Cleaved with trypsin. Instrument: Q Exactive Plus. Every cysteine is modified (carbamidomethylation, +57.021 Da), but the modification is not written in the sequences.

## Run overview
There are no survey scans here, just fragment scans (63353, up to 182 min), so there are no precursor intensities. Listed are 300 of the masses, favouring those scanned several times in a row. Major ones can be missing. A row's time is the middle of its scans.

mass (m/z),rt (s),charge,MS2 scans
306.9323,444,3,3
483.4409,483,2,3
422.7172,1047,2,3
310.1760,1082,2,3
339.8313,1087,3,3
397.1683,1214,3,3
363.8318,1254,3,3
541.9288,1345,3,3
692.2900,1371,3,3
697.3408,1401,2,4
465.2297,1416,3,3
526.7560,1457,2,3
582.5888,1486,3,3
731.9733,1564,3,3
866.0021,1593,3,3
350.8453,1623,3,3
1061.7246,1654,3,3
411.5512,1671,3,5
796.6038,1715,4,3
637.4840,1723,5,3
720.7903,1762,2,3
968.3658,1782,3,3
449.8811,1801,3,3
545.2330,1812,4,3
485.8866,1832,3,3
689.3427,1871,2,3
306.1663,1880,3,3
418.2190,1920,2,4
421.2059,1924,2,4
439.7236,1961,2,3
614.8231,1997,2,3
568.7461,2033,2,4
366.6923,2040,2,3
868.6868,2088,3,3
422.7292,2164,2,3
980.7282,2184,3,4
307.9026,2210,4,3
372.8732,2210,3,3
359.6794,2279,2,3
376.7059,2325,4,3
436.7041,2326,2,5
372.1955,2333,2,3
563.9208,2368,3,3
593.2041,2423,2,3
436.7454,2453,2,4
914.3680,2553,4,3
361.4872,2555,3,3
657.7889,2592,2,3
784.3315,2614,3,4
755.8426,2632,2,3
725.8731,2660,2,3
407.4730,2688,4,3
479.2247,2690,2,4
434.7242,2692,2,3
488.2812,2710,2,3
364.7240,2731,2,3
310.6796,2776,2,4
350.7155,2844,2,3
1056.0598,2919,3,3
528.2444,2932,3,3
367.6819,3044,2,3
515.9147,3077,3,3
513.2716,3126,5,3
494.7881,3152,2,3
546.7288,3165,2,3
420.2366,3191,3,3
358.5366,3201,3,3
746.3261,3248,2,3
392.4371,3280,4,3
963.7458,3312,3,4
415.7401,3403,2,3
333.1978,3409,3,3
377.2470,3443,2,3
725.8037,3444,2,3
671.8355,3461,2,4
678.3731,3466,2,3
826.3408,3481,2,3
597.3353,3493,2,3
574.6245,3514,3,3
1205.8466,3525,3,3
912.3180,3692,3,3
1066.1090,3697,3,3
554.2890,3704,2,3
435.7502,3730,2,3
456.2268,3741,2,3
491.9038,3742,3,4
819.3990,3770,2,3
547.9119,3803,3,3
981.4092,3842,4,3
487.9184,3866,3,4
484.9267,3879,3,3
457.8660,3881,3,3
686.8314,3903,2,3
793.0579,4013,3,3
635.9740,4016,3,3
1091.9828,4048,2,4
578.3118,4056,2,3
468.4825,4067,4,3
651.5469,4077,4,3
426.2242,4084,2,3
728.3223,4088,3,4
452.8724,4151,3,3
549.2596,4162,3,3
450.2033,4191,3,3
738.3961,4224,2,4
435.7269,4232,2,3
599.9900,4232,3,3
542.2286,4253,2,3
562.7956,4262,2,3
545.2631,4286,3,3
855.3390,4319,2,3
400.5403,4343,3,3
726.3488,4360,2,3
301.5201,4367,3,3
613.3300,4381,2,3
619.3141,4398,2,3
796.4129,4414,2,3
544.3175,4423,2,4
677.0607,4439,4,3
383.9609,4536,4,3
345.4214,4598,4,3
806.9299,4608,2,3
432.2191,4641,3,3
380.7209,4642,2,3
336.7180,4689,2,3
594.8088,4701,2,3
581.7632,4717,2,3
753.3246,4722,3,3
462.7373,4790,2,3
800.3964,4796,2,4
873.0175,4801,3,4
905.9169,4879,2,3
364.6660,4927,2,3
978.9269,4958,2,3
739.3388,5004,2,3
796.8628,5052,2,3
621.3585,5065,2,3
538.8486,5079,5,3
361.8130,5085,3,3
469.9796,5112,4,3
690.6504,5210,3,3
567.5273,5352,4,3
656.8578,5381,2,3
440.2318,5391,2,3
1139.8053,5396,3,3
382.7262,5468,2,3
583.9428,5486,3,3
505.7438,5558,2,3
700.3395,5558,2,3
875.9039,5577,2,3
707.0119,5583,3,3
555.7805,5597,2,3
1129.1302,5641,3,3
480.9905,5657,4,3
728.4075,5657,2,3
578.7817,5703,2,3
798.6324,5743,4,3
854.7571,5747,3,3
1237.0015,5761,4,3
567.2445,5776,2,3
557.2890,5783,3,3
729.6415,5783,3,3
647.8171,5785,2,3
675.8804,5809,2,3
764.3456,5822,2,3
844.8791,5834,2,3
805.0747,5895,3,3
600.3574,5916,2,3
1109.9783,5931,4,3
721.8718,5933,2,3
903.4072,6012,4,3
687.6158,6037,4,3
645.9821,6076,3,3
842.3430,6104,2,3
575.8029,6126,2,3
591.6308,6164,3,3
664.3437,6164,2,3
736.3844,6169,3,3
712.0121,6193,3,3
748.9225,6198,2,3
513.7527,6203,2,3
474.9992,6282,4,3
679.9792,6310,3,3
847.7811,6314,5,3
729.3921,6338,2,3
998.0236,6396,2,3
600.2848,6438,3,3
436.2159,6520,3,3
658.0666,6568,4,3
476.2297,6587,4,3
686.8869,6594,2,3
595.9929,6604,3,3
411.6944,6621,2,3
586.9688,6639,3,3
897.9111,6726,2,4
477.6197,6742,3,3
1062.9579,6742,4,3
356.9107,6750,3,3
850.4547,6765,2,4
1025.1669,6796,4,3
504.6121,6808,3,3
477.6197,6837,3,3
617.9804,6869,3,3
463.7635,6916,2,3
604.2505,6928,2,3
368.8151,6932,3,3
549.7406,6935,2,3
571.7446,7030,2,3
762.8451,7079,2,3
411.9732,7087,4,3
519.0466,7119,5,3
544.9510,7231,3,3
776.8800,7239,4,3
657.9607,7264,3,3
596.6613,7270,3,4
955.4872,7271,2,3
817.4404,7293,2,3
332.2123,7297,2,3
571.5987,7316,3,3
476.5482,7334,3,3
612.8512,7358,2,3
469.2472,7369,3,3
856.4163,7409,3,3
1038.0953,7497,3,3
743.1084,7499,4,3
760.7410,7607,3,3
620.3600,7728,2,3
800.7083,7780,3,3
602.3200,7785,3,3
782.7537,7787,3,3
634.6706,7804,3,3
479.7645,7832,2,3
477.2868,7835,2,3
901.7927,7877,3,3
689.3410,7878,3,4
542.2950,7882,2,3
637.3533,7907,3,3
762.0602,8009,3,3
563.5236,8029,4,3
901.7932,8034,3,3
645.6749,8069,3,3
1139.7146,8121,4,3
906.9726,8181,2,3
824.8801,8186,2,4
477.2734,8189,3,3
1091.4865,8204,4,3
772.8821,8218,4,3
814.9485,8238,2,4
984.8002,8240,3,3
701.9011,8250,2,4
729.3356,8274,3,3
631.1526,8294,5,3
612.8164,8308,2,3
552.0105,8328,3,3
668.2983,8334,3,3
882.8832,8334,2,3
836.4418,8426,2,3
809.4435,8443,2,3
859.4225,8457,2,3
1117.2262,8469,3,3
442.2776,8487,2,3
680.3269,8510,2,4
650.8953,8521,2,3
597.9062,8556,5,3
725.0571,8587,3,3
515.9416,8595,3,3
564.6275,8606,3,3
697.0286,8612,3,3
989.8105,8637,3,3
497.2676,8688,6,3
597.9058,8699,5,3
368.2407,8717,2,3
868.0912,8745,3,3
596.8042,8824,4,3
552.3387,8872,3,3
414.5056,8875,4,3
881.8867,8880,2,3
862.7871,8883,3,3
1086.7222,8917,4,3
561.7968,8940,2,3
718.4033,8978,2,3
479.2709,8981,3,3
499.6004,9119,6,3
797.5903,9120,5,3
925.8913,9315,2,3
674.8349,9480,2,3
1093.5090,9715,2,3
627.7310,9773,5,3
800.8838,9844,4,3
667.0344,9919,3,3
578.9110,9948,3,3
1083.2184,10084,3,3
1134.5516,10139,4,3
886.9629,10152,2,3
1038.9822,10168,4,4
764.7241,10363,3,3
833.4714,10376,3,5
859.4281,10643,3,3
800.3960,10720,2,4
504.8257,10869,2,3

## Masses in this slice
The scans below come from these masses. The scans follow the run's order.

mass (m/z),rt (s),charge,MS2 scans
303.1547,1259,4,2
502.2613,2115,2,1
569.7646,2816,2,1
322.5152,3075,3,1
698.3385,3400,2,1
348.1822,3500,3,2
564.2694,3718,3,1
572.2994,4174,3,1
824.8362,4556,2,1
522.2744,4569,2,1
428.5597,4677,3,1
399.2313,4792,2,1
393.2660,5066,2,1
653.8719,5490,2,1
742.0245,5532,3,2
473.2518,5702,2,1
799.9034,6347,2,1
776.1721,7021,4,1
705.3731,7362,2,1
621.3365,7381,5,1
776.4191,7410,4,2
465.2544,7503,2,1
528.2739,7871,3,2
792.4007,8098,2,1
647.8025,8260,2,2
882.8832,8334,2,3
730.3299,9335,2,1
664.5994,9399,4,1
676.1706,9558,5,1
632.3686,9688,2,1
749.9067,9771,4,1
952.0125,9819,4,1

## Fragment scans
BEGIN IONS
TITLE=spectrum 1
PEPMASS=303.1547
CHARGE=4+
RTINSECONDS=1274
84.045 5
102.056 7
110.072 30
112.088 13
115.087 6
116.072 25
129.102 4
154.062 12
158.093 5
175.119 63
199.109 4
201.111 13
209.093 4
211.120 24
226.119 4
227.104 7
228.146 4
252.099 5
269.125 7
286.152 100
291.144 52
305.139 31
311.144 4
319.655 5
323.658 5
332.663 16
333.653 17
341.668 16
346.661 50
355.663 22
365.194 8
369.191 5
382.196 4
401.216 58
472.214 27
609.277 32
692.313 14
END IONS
Candidates, best first:
  AREDHTVPER [0.99]
Assignments: 84.045 -> immonium E-H2O, 102.056 -> immonium E, 110.072 -> immonium H, 112.088 -> immonium R-NH3, 158.093 -> y1-NH3, 175.119 -> y1, 199.109 -> internal-PE-CO, 201.111 -> y3++, 209.093 -> internal-PE-H2O, 211.120 -> b2-NH3, 227.104 -> internal-PE, 228.146 -> b2, 286.152 -> y2-H2O, 305.139 -> b5++, 346.661 -> b6-H2O++, 355.663 -> b6++, 401.216 -> y3, 472.214 -> b4, 609.277 -> b5, 692.313 -> b6-H2O

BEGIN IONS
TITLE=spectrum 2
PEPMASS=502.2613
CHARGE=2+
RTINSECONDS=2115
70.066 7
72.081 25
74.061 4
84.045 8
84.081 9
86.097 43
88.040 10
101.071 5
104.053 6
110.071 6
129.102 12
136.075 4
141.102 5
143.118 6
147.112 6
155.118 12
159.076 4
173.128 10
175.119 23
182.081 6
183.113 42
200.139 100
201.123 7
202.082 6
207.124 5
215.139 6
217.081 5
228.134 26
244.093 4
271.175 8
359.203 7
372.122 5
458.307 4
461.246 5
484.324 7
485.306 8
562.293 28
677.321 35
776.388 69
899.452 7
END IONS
Candidates, best first:
  NIVDTSAQR [0.99]
Assignments: 72.081 -> immonium V, 74.061 -> immonium T, 84.045 -> immonium Q-NH3, 86.097 -> immonium L/I, 88.040 -> immonium D, 101.071 -> immonium Q, 159.076 -> internal-SA, 175.119 -> y1, 200.139 -> a2, 217.081 -> internal-DT, 228.134 -> b2, 461.246 -> y4, 562.293 -> y5, 677.321 -> y6, 776.388 -> y7

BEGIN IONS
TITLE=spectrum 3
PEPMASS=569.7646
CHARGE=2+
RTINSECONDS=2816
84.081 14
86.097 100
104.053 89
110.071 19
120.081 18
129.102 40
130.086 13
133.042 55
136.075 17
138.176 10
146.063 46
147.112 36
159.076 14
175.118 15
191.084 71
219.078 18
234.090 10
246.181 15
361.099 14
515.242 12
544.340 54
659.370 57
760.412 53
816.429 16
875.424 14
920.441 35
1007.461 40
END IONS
Candidates, best first:
  MSCTN[+0.9840]ANLVK [0.95]
Assignments: 84.081 -> immonium K-NH3, 86.097 -> immonium L/I, 104.053 -> immonium M, 129.102 -> y1-H2O, 130.086 -> y1-NH3, 133.042 -> immonium C(cam), 147.112 -> y1, 191.084 -> a2, 219.078 -> b2, 246.181 -> y2, 361.099 -> b3-H2O, 544.340 -> y5, 659.370 -> y6, 760.412 -> y7, 920.441 -> y8, 1007.461 -> y9

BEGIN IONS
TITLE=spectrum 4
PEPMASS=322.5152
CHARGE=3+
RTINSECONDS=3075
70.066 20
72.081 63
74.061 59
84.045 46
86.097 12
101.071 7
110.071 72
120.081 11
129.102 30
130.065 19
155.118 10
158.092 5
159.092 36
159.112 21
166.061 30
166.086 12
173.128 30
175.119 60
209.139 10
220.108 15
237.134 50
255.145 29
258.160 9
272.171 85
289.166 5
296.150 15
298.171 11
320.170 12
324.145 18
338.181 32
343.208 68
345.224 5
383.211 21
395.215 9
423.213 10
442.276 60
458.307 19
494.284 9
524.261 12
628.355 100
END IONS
Candidates, best first:
  TVHWVAPR [0.99]
Assignments: 70.066 -> immonium P, 72.081 -> immonium V, 74.061 -> a1, 110.071 -> immonium H, 158.092 -> y1-NH3, 159.092 -> immonium W, 173.128 -> a2, 175.119 -> y1, 209.139 -> internal-VH-CO, 237.134 -> internal-VH, 255.145 -> y2-NH3, 272.171 -> y2, 296.150 -> internal-HW-CO, 320.170 -> b3-H2O, 324.145 -> internal-HW, 338.181 -> b3, 343.208 -> y3, 383.211 -> y6++, 423.213 -> internal-VHW, 442.276 -> y4, 524.261 -> b4, 628.355 -> y5

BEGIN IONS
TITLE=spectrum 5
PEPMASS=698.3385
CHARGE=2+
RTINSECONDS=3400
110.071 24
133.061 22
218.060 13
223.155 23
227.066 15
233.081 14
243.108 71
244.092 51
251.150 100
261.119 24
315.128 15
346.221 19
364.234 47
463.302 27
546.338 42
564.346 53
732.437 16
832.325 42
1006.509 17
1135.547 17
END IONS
Candidates, best first:
  HLIVTPAGCGEQN [0.99]
Assignments: 110.071 -> immonium H, 133.061 -> y1, 218.060 -> internal-GC, 223.155 -> a2, 243.108 -> y2-H2O, 244.092 -> y2-NH3, 251.150 -> b2, 261.119 -> y2, 315.128 -> internal-GEQ, 346.221 -> b3-H2O, 364.234 -> b3, 463.302 -> b4, 546.338 -> b5-H2O, 564.346 -> b5, 732.437 -> b7, 832.325 -> y8, 1006.509 -> b10, 1135.547 -> b11

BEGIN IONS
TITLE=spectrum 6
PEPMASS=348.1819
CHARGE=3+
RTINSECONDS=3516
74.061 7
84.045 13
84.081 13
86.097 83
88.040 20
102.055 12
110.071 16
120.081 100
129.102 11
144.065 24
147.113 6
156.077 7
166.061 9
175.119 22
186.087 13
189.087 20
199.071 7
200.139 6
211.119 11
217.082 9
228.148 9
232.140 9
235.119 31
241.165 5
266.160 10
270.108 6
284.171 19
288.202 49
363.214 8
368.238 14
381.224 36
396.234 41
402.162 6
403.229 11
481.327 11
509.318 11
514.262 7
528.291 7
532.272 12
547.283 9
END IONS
Candidates, best first:
  DTANLFPHK [0.99]
Assignments: 74.061 -> y1++, 84.081 -> immonium K-NH3, 86.097 -> immonium L/I, 88.040 -> a1, 110.071 -> immonium H, 120.081 -> immonium F, 129.102 -> y1-H2O, 147.113 -> y1, 186.087 -> internal-AN, 189.087 -> a2, 199.071 -> b2-H2O, 217.082 -> b2, 235.119 -> internal-PH, 266.160 -> y2-H2O, 270.108 -> b3-H2O, 284.171 -> y2, 363.214 -> y3-H2O, 381.224 -> y3, 402.162 -> b4, 528.291 -> y4

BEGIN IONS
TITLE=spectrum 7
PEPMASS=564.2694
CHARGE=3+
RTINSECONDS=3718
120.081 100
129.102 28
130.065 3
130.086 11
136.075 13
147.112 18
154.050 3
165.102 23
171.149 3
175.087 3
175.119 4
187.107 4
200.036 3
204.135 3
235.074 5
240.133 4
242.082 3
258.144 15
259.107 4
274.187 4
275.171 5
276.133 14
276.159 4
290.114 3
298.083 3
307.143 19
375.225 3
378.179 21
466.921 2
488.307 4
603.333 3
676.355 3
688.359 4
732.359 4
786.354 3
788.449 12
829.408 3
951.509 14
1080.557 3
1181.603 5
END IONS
Candidates, best first:
  FQSM[+15.9949]TEYGKDLVEK [0.99]
Assignments: 120.081 -> immonium F, 129.102 -> y1-H2O, 130.086 -> y1-NH3, 136.075 -> immonium Y, 147.112 -> y1, 235.074 -> internal-SM[+15.9949], 258.144 -> y2-H2O, 259.107 -> b2-NH3, 276.133 -> b2, 276.159 -> y2, 375.225 -> y3, 488.307 -> y4, 603.333 -> y5, 788.449 -> y7, 951.509 -> y8, 1080.557 -> y9, 1181.603 -> y10

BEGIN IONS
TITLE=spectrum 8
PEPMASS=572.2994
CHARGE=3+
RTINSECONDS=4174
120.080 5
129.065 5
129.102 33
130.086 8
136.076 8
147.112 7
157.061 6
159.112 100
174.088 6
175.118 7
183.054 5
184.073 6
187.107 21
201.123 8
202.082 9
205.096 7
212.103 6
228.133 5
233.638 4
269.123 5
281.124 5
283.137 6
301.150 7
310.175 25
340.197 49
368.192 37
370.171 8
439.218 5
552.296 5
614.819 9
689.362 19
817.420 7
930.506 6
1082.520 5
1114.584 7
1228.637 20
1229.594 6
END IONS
Candidates, best first:
  SVNSVGGPSIQHIEYK [0.99]
Assignments: 129.102 -> y1-H2O, 130.086 -> y1-NH3, 136.076 -> immonium Y, 147.112 -> y1, 159.112 -> a2, 174.088 -> internal-NS-CO, 184.073 -> internal-NS-H2O, 187.107 -> b2, 201.123 -> internal-SI, 202.082 -> internal-NS, 212.103 -> internal-GGP, 283.137 -> b3-H2O, 301.150 -> b3, 310.175 -> y2, 370.171 -> b4-H2O, 439.218 -> y3, 552.296 -> y4, 614.819 -> y11++, 689.362 -> y5, 817.420 -> y6, 930.506 -> y7, 1114.584 -> y9, 1228.637 -> y11

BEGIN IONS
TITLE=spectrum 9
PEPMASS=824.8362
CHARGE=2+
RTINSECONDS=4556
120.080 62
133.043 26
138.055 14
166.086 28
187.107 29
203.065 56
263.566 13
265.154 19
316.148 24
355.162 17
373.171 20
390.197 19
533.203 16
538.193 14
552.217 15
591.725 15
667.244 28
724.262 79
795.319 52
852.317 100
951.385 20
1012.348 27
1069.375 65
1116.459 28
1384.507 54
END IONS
Candidates, best first:
  SDLGCGAGGGHDNADVF [0.90]
Assignments: 120.080 -> immonium F, 133.043 -> immonium C(cam), 166.086 -> y1, 203.065 -> b2, 265.154 -> y2, 316.148 -> b3, 355.162 -> b4-H2O, 373.171 -> b4, 533.203 -> b5, 1116.459 -> y12, 1384.507 -> b15

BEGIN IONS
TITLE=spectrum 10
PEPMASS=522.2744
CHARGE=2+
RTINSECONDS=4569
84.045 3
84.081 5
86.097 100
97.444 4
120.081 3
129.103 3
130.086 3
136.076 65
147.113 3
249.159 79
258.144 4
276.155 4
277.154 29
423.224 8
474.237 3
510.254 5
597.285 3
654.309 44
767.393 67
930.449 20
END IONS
Candidates, best first:
  IYIGSSFEK [0.99]
Assignments: 84.045 -> immonium E-H2O, 84.081 -> immonium K-NH3, 86.097 -> immonium L/I, 120.081 -> immonium F, 129.103 -> y1-H2O, 130.086 -> y1-NH3, 136.076 -> immonium Y, 147.113 -> y1, 249.159 -> a2, 258.144 -> y2-H2O, 276.155 -> y2, 277.154 -> b2, 423.224 -> y3, 510.254 -> y4, 597.285 -> y5, 654.309 -> y6, 767.393 -> y7, 930.449 -> y8

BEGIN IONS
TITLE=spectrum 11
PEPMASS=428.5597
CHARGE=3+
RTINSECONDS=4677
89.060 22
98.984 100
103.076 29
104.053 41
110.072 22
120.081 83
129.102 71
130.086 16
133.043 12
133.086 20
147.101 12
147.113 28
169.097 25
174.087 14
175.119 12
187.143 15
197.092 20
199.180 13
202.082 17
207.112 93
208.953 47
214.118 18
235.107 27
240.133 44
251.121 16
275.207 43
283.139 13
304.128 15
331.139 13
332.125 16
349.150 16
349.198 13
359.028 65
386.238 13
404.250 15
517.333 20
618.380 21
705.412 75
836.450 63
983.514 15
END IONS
Candidates, best first:
  VNSFMSTLEKK [0.99]
Assignments: 104.053 -> immonium M, 120.081 -> immonium F, 129.102 -> y1-H2O, 130.086 -> y1-NH3, 147.113 -> y1, 197.092 -> b2-NH3, 214.118 -> b2, 275.207 -> y2, 283.139 -> b3-H2O, 331.139 -> internal-NSF-H2O, 349.150 -> internal-NSF, 386.238 -> y3-H2O, 404.250 -> y3, 517.333 -> y4, 618.380 -> y5, 705.412 -> y6, 836.450 -> y7, 983.514 -> y8

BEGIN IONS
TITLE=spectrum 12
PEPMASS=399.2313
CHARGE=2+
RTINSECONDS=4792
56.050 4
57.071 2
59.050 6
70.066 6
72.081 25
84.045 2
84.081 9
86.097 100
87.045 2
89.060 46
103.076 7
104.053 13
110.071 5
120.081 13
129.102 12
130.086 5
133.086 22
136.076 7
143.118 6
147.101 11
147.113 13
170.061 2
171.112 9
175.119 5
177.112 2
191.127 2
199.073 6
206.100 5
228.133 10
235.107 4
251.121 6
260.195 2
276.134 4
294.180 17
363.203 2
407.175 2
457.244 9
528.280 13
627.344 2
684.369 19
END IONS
Candidates, best first:
  LGVAYFK [0.99]
Assignments: 72.081 -> immonium V, 84.081 -> immonium K-NH3, 86.097 -> immonium L/I, 120.081 -> immonium F, 129.102 -> y1-H2O, 130.086 -> y1-NH3, 136.076 -> immonium Y, 143.118 -> a2, 147.113 -> y1, 171.112 -> b2, 228.133 -> internal-GVA, 235.107 -> internal-AY, 294.180 -> y2, 457.244 -> y3, 528.280 -> y4, 627.344 -> y5, 684.369 -> y6

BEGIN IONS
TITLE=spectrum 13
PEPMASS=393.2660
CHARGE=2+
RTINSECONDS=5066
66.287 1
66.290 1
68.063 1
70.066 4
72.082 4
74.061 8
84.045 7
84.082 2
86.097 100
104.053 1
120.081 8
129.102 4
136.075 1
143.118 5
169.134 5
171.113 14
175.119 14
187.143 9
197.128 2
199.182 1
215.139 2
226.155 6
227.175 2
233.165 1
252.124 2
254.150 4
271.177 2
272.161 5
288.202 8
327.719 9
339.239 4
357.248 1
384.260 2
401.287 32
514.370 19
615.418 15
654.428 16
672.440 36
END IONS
Candidates, best first:
  LGTILLR [0.99]
Assignments: 74.061 -> immonium T, 86.097 -> immonium L/I, 143.118 -> a2, 171.113 -> b2, 175.119 -> y1, 187.143 -> internal-TI-CO, 197.128 -> internal-TI-H2O, 199.182 -> internal-IL-CO, 215.139 -> internal-TI, 227.175 -> internal-IL, 254.150 -> b3-H2O, 271.177 -> y2-NH3, 272.161 -> b3, 288.202 -> y2, 327.719 -> y6-H2O++, 384.260 -> precursor-H2O++, 401.287 -> y3, 514.370 -> y4, 615.418 -> y5, 654.428 -> y6-H2O, 672.440 -> y6

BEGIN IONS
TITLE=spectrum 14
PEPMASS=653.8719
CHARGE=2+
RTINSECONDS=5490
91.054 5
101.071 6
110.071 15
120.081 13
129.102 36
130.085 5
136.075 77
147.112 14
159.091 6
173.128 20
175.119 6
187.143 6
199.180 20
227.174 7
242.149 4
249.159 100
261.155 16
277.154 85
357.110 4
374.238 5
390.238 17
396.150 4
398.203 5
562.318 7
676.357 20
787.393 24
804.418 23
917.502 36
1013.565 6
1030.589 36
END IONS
Candidates, best first:
  YLLLQNSTINK [0.99]
Assignments: 101.071 -> immonium Q, 129.102 -> y1-H2O, 130.085 -> y1-NH3, 136.075 -> immonium Y, 147.112 -> y1, 199.180 -> internal-LL-CO, 227.174 -> internal-LL, 242.149 -> internal-LQ, 249.159 -> a2, 261.155 -> y2, 277.154 -> b2, 374.238 -> y3, 390.238 -> b3, 562.318 -> y5, 676.357 -> y6, 787.393 -> y7-NH3, 804.418 -> y7, 917.502 -> y8, 1013.565 -> y9-NH3, 1030.589 -> y9

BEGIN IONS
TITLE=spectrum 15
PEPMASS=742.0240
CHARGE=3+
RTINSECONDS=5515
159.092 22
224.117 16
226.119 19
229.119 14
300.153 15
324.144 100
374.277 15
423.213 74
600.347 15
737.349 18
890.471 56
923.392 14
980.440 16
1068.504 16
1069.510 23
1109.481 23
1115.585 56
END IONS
Candidates, best first:
  WHVWQQDEPQSQWDKVK [0.90]
Assignments: 159.092 -> immonium W, 226.119 -> internal-PQ, 324.144 -> b2, 374.277 -> y3, 423.213 -> b3, 737.349 -> b5, 890.471 -> y7, 980.440 -> b7, 1109.481 -> b8, 1115.585 -> y9

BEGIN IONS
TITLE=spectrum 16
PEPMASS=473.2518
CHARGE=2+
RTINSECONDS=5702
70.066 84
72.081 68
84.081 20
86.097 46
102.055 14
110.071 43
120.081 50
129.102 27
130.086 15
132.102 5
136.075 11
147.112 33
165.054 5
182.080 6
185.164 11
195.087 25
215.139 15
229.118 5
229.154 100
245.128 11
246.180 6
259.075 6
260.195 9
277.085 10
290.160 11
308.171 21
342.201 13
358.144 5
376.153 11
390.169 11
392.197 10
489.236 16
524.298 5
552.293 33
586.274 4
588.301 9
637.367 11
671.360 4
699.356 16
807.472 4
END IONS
Candidates, best first:
  VLEM[+15.9949]VEPL [0.99]
Assignments: 70.066 -> immonium P, 72.081 -> immonium V, 86.097 -> immonium L/I, 102.055 -> immonium E, 132.102 -> y1, 185.164 -> a2, 229.118 -> internal-VE, 229.154 -> y2, 259.075 -> internal-EM[+15.9949]-H2O, 277.085 -> internal-EM[+15.9949], 342.201 -> b3, 358.144 -> internal-EM[+15.9949]V-H2O, 376.153 -> internal-EM[+15.9949]V, 390.169 -> internal-LEM[+15.9949], 489.236 -> b4, 588.301 -> b5

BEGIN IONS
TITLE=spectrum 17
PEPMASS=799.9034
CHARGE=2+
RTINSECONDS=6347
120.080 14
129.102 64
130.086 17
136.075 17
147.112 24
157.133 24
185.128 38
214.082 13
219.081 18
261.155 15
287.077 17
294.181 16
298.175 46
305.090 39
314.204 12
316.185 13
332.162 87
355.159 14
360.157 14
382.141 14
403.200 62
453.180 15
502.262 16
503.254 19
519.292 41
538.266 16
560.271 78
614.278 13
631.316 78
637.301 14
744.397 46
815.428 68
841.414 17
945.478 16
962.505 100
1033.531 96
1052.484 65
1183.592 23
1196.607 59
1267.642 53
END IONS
Candidates, best first:
  ALM[+15.9949]AYAFALAGNQNK [0.99]
Assignments: 120.080 -> immonium F, 129.102 -> y1-H2O, 130.086 -> y1-NH3, 136.075 -> immonium Y, 147.112 -> y1, 157.133 -> a2, 185.128 -> b2, 219.081 -> internal-M[+15.9949]A, 261.155 -> y2, 332.162 -> b3, 382.141 -> internal-M[+15.9949]AY, 403.200 -> b4, 453.180 -> internal-M[+15.9949]AYA, 502.262 -> b5-CH4SO, 503.254 -> y4, 560.271 -> y5, 614.278 -> y6-NH3, 631.316 -> y6, 637.301 -> b6, 744.397 -> y7, 815.428 -> y8, 945.478 -> y9-NH3, 962.505 -> y9, 1033.531 -> y10, 1196.607 -> y11, 1267.642 -> y12

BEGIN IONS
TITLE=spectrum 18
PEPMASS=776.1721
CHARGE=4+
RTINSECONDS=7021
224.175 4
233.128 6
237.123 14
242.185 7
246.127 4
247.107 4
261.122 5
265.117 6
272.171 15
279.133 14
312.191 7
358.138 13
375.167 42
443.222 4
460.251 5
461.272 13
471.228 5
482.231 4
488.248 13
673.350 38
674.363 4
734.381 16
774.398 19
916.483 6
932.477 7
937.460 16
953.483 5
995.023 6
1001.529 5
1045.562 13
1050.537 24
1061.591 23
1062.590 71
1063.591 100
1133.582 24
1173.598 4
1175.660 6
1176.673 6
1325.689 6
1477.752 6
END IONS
Candidates, best first:
  KIPITYNNGILFIHTDKPVYTPDQSVK [0.90]
Assignments: 224.175 -> b2-H2O, 242.185 -> b2, 312.191 -> internal-PIT, 461.272 -> y4, 673.350 -> y6, 774.398 -> y7, 937.460 -> y8, 1133.582 -> y10, 1325.689 -> y23++, 1477.752 -> y13

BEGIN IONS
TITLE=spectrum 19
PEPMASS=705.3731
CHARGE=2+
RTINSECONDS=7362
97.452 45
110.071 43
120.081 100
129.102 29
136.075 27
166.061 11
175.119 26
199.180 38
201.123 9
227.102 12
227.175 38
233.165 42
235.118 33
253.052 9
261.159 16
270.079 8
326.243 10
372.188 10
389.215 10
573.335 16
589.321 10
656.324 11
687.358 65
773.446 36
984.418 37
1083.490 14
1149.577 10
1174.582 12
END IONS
Candidates, best first:
  FLDNFSIAIQNK [0.85]
Assignments: 120.081 -> immonium F, 129.102 -> y1-H2O, 233.165 -> a2, 261.159 -> b2, 372.188 -> y3-NH3, 389.215 -> y3, 573.335 -> y5, 773.446 -> y7, 1149.577 -> b10

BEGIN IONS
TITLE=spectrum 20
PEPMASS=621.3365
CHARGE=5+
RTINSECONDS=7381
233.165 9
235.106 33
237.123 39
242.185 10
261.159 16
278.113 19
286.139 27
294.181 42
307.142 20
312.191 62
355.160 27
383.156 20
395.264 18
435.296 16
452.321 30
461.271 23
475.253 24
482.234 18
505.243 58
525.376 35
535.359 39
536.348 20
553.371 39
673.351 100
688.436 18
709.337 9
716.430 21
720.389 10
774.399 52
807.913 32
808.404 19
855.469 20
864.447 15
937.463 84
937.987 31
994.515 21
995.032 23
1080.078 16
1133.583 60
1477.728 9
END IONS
Against scan 18, this peptide measures about 0.99 Da heavier. Shared peaks include scan 18's b2, y4, y6, y7, y8, y10 and y13.
Candidates, best first:
  KIPITYNN[+0.9840]GILFIHTDKPVYTPDQSVK [0.75]
  KIPITYN[+0.9840]NGILFIHTDKPVYTPDQSVK [0.10]
Assignments (best match): 233.165 -> internal-LF-CO, 242.185 -> b2, 261.159 -> internal-LF, 278.113 -> internal-YN, 286.139 -> internal-N[+0.9840]GI, 294.181 -> internal-PIT-H2O, 312.191 -> internal-PIT, 435.296 -> b4-NH3, 452.321 -> b4, 461.271 -> y4, 475.253 -> internal-PITY, 482.234 -> internal-HTDK, 525.376 -> a5, 535.359 -> b5-H2O, 536.348 -> b5-NH3, 553.371 -> b5, 673.351 -> y6, 688.436 -> a6, 716.430 -> b6, 774.399 -> y7, 807.913 -> y14++, 855.469 -> b15-NH3++, 864.447 -> y15++, 937.463 -> y8, 937.987 -> y16++, 994.515 -> y17++, 1133.583 -> y10, 1477.728 -> y13

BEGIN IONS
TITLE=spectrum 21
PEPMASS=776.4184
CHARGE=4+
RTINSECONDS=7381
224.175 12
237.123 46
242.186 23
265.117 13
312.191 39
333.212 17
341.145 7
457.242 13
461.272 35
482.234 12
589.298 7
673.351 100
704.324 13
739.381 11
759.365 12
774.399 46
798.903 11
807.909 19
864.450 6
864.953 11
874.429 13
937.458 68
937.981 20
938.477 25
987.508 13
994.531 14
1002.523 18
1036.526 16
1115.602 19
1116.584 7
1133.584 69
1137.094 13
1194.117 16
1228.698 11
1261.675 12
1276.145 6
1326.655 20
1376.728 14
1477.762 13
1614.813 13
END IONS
Against scan 18, this peptide measures about 0.99 Da heavier. Shared peaks include that scan's b2, y4, y6, y7, y8, y10 and y13.
Candidates, best first:
  KIPITYNN[+0.9840]GILFIHTDKPVYTPDQSVK [0.95]
Assignments: 224.175 -> b2-H2O, 237.123 -> internal-TY-CO, 242.186 -> b2, 265.117 -> internal-TY, 312.191 -> internal-PIT, 333.212 -> y3, 341.145 -> internal-PDQ, 461.272 -> y4, 482.234 -> internal-HTDK, 589.298 -> internal-PITYN, 673.351 -> y6, 704.324 -> internal-PITYNN[+0.9840], 739.381 -> y13++, 774.399 -> y7, 798.903 -> y14-H2O++, 807.909 -> y14++, 864.450 -> y15++, 864.953 -> y15++ 13C, 937.458 -> y8, 937.981 -> y16++, 938.477 -> y16++ 13C, 994.531 -> y17++, 1002.523 -> b9, 1036.526 -> y9, 1115.602 -> b10, 1133.584 -> y10, 1137.094 -> y20++, 1194.117 -> y21++, 1228.698 -> b11, 1261.675 -> y11, 1477.762 -> y13, 1614.813 -> y14

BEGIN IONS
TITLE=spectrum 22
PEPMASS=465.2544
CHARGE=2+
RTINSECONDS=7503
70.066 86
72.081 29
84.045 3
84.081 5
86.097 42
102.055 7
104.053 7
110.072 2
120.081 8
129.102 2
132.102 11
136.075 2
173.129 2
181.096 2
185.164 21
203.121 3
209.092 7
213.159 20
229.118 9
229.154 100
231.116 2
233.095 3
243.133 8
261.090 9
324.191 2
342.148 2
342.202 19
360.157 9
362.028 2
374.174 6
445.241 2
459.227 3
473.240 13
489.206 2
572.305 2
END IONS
Compared with scan 16, this peptide measures about 15.99 Da lighter. Shared peaks include that scan's b3, y1 and y2. Moved by the same mass: scan 16's b4 to 473.240, b5 to 572.305.
Candidates, best first:
  VLEMVEPL [0.99]
Assignments: 70.066 -> immonium P, 72.081 -> immonium V, 84.045 -> immonium E-H2O, 86.097 -> immonium L/I, 102.055 -> immonium E, 104.053 -> immonium M, 132.102 -> y1, 185.164 -> a2, 203.121 -> internal-MV-CO, 213.159 -> b2, 229.118 -> internal-VE, 229.154 -> y2, 231.116 -> internal-MV, 233.095 -> internal-EM-CO, 243.133 -> internal-LE, 261.090 -> internal-EM, 324.191 -> b3-H2O, 342.148 -> internal-EMV-H2O, 342.202 -> b3, 360.157 -> internal-EMV, 374.174 -> internal-LEM, 473.240 -> b4, 572.305 -> b5

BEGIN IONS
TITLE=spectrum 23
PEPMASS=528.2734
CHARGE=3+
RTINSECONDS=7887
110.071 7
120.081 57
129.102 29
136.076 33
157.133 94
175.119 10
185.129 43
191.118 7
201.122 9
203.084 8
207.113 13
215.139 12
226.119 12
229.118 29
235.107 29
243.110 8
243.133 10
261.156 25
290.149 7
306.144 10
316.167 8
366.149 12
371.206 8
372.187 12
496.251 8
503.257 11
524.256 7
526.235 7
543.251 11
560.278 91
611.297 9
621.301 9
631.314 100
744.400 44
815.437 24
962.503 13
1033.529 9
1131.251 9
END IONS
Against scan 17, the neutral mass is about 15.99 Da lighter. The peaks in common include that scan's b2, y2, y4, y5, y6, y7, y8 and y9. Moved by the same mass: that scan's b3 to 316.167, b6 to 621.301.
Candidates, best first:
  ALMAYAFALAGNQNK [0.99]
Assignments: 120.081 -> immonium F, 129.102 -> y1-H2O, 136.076 -> immonium Y, 157.133 -> a2, 185.129 -> b2, 203.084 -> internal-MA, 207.113 -> internal-AY-CO, 235.107 -> internal-AY, 243.110 -> internal-NQ, 261.156 -> y2, 290.149 -> internal-AFA, 306.144 -> internal-AYA, 316.167 -> b3, 366.149 -> internal-MAY, 371.206 -> y3-H2O, 372.187 -> y3-NH3, 503.257 -> y4, 543.251 -> y5-NH3, 560.278 -> y5, 621.301 -> b6, 631.314 -> y6, 744.400 -> y7, 815.437 -> y8, 962.503 -> y9

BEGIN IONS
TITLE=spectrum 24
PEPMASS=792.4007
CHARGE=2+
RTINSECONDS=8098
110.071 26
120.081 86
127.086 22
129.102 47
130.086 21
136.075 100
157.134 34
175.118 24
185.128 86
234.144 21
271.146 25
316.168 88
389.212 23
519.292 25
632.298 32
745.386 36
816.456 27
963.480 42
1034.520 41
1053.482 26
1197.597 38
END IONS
Candidates, best first:
  ALMAYAFALAGNQDK [0.65]
  ALMAYAFALAGN[+0.9840]QNK [0.20]
Assignments (best match): 120.081 -> immonium F, 129.102 -> y1-H2O, 130.086 -> y1-NH3, 136.075 -> immonium Y, 157.134 -> a2, 185.128 -> b2, 316.168 -> b3, 632.298 -> y6, 745.386 -> y7, 963.480 -> y9, 1034.520 -> y10, 1197.597 -> y11

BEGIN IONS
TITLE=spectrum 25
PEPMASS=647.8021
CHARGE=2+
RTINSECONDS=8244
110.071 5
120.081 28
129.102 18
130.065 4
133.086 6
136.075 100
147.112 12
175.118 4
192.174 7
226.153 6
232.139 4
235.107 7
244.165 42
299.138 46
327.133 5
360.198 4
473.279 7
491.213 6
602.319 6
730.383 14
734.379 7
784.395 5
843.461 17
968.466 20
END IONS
Candidates, best first:
  YYSFFDLDPK [0.85]
Assignments: 120.081 -> immonium F, 129.102 -> y1-H2O, 136.075 -> immonium Y, 147.112 -> y1, 226.153 -> y2-H2O, 235.107 -> internal-SF, 244.165 -> y2, 299.138 -> a2, 327.133 -> b2, 491.213 -> internal-FDLD, 968.466 -> y8

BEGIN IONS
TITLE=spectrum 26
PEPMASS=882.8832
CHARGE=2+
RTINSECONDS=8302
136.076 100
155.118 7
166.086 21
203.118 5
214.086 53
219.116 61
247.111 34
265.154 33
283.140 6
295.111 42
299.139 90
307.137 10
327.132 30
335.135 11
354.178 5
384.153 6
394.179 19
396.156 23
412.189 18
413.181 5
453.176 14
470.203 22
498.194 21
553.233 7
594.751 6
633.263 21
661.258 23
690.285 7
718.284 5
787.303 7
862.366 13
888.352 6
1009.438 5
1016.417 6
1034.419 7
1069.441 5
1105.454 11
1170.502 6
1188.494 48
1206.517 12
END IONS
Candidates, best first:
  YYGGGYGSTQATFM[+15.9949]VF [0.99]
Assignments: 136.076 -> immonium Y, 166.086 -> y1, 219.116 -> internal-M[+15.9949]V-CO, 247.111 -> internal-M[+15.9949]V, 265.154 -> y2, 295.111 -> internal-FM[+15.9949], 299.139 -> a2, 327.132 -> b2, 335.135 -> internal-YGGG, 384.153 -> b3, 394.179 -> y3-H2O, 396.156 -> internal-TFM[+15.9949], 412.189 -> y3, 470.203 -> a5, 498.194 -> b5, 633.263 -> a6, 661.258 -> b6, 690.285 -> a7, 718.284 -> b7, 787.303 -> b8-H2O, 888.352 -> b9-H2O, 1016.417 -> b10-H2O, 1034.419 -> b10, 1105.454 -> b11, 1188.494 -> b12-H2O, 1206.517 -> b12

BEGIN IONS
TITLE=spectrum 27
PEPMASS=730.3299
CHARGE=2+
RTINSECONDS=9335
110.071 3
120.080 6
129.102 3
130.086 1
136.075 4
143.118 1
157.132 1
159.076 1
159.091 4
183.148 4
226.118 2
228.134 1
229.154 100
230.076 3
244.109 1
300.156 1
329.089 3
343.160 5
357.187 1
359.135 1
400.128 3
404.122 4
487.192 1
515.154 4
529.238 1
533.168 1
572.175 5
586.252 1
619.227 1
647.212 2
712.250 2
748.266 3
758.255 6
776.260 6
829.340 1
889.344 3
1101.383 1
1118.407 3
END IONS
Candidates, best first:
  ECGADGWINDIPL [0.90]
Assignments: 159.091 -> immonium W, 228.134 -> internal-IN, 229.154 -> y2, 230.076 -> internal-ND, 329.089 -> b3-H2O, 343.160 -> internal-IND, 357.187 -> internal-GWI, 359.135 -> internal-DGW, 400.128 -> b4-H2O, 404.122 -> internal-CGAD, 515.154 -> b5-H2O, 529.238 -> internal-WIND, 533.168 -> b5, 572.175 -> b6-H2O, 748.266 -> a7, 758.255 -> b7-H2O, 776.260 -> b7, 889.344 -> b8, 1101.383 -> b10-NH3, 1118.407 -> b10

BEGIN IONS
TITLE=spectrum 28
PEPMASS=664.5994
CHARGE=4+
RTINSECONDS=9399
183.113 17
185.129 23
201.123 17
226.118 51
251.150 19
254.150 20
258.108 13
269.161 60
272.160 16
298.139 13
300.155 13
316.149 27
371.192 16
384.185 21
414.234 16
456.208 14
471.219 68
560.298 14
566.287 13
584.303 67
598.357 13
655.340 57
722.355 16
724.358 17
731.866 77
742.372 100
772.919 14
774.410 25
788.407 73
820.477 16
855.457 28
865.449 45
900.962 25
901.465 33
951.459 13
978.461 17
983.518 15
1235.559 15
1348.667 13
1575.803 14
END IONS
Candidates, best first:
  KVADALANAAGHLDDLPGALSALSDLH [0.99]
Assignments: 183.113 -> internal-LS-H2O, 185.129 -> internal-AL, 201.123 -> internal-LS, 226.118 -> internal-PGA, 251.150 -> y2-H2O, 254.150 -> internal-ALS-H2O, 258.108 -> internal-ADA, 269.161 -> y2, 272.160 -> internal-ALS, 298.139 -> internal-LSD-H2O, 300.155 -> internal-DAL, 316.149 -> internal-LSD, 371.192 -> internal-ADAL, 384.185 -> y3, 414.234 -> b4, 471.219 -> y4, 560.298 -> b12++, 566.287 -> y5-H2O, 584.303 -> y5, 598.357 -> b6, 655.340 -> y6, 724.358 -> y7-H2O, 731.866 -> b15++, 742.372 -> y7, 788.407 -> b16++, 855.457 -> y8, 865.449 -> b18++, 900.962 -> b19++, 901.465 -> y18++, 983.518 -> y10, 1575.803 -> b16

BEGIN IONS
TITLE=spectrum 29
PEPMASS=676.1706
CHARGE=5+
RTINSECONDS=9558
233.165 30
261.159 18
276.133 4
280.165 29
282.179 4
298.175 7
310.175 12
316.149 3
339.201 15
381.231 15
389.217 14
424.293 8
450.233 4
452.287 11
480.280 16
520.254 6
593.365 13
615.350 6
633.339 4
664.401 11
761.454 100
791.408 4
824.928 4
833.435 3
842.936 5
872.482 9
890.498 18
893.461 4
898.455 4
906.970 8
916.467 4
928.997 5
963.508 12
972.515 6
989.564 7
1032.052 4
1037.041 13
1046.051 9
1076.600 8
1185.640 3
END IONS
Candidates, best first:
  IFQWQNIHLAGGLHQLSFPLSVEPALGIYK [0.90]
Assignments: 233.165 -> a2, 261.159 -> b2, 276.133 -> internal-FQ, 280.165 -> internal-PLS-H2O, 282.179 -> internal-PAL, 298.175 -> internal-PLS, 310.175 -> y2, 316.149 -> internal-SVE, 339.201 -> internal-PALG, 381.231 -> y7++, 389.217 -> b3, 452.287 -> internal-PALGI, 480.280 -> y4, 593.365 -> y5, 615.350 -> internal-PALGIY, 664.401 -> y6, 761.454 -> y7, 872.482 -> y8-H2O, 890.498 -> y8, 928.997 -> b16++, 963.508 -> b17-H2O++, 972.515 -> b17++, 989.564 -> y9, 1037.041 -> b18-H2O++, 1046.051 -> b18++, 1076.600 -> y10

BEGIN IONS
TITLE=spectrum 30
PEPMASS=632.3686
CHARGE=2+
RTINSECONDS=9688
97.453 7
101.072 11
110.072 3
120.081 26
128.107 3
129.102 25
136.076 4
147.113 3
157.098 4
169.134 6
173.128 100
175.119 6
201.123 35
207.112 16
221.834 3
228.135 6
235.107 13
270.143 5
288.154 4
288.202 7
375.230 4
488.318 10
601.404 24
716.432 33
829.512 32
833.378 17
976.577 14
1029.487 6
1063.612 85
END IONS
Candidates, best first:
  TVSFIDILLSR [0.99]
Assignments: 120.081 -> immonium F, 173.128 -> a2, 175.119 -> y1, 201.123 -> b2, 207.112 -> internal-SF-CO, 235.107 -> internal-SF, 270.143 -> b3-H2O, 288.154 -> b3, 375.230 -> y3, 488.318 -> y4, 601.404 -> y5, 716.432 -> y6, 829.512 -> y7, 976.577 -> y8, 1063.612 -> y9

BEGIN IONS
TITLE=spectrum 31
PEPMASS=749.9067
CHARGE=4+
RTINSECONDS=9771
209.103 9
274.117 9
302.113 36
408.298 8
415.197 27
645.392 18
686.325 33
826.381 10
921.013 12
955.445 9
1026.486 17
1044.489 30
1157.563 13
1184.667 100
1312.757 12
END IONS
Candidates, best first:
  AHSYQVWTALLDWLKPNSQLGIQTVK [0.90]
Assignments: 209.103 -> b2, 274.117 -> internal-DW-CO, 302.113 -> internal-DW, 415.197 -> internal-LDW, 645.392 -> y6, 686.325 -> b6, 955.445 -> b8-H2O, 1026.486 -> b9-H2O, 1044.489 -> b9, 1157.563 -> b10, 1184.667 -> y11, 1312.757 -> y12

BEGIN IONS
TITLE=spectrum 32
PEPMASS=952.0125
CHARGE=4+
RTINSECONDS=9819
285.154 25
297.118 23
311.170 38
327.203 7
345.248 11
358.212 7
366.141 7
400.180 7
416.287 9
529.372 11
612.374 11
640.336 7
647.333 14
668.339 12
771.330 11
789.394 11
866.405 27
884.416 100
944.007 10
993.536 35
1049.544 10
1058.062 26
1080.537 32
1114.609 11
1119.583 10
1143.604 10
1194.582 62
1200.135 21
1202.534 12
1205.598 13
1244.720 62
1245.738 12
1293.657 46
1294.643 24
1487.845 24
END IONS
Candidates, best first:
  LPFFYSEPVNVLNGLEVNDAVDKPQEFTIIAVVK [0.85]
Assignments: 285.154 -> internal-LNG, 311.170 -> internal-PVN, 327.203 -> internal-NVL, 345.248 -> y3, 358.212 -> b3, 400.180 -> internal-VNDA, 416.287 -> y4, 529.372 -> y5, 668.339 -> b5, 771.330 -> internal-PFFYSE, 866.405 -> b7-H2O, 884.416 -> b7, 944.007 -> y17++, 993.536 -> y18++, 1049.544 -> y19-NH3++, 1058.062 -> y19++, 1080.537 -> b9, 1114.609 -> y20++, 1194.582 -> b10, 1200.135 -> y22++, 1244.720 -> y11, 1293.657 -> b11, 1487.845 -> y13

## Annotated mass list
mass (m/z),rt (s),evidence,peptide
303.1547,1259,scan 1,AREDHTVPER
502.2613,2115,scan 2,NIVDTSAQR
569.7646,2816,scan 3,MSCTN[+0.9840]ANLVK
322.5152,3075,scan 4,TVHWVAPR
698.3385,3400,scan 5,HLIVTPAGCGEQN
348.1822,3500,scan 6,DTANLFPHK
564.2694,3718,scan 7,FQSM[+15.9949]TEYGKDLVEK
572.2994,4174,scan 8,SVNSVGGPSIQHIEYK
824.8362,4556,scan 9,SDLGCGAGGGHDNADVF
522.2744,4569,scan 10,IYIGSSFEK
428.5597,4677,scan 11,VNSFMSTLEKK
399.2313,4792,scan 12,LGVAYFK
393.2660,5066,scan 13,LGTILLR
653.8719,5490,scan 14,YLLLQNSTINK
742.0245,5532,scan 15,WHVWQQDEPQSQWDKVK
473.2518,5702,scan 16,VLEM[+15.9949]VEPL
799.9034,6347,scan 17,ALM[+15.9949]AYAFALAGNQNK
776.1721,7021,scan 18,KIPITYNNGILFIHTDKPVYTPDQSVK
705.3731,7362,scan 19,FLDNFSIAIQNK
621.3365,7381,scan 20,KIPITYNN[+0.9840]GILFIHTDKPVYTPDQSVK (uncertain)
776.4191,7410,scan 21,KIPITYNN[+0.9840]GILFIHTDKPVYTPDQSVK
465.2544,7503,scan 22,VLEMVEPL
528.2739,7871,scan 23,ALMAYAFALAGNQNK
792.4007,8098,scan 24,ALMAYAFALAGNQDK (uncertain)
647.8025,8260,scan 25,YYSFFDLDPK
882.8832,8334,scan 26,YYGGGYGSTQATFM[+15.9949]VF
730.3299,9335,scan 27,ECGADGWINDIPL
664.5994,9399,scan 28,KVADALANAAGHLDDLPGALSALSDLH
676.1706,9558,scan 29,IFQWQNIHLAGGLHQLSFPLSVEPALGIYK
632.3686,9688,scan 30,TVSFIDILLSR
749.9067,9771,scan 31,AHSYQVWTALLDWLKPNSQLGIQTVK
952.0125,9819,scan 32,LPFFYSEPVNVLNGLEVNDAVDKPQEFTIIAVVK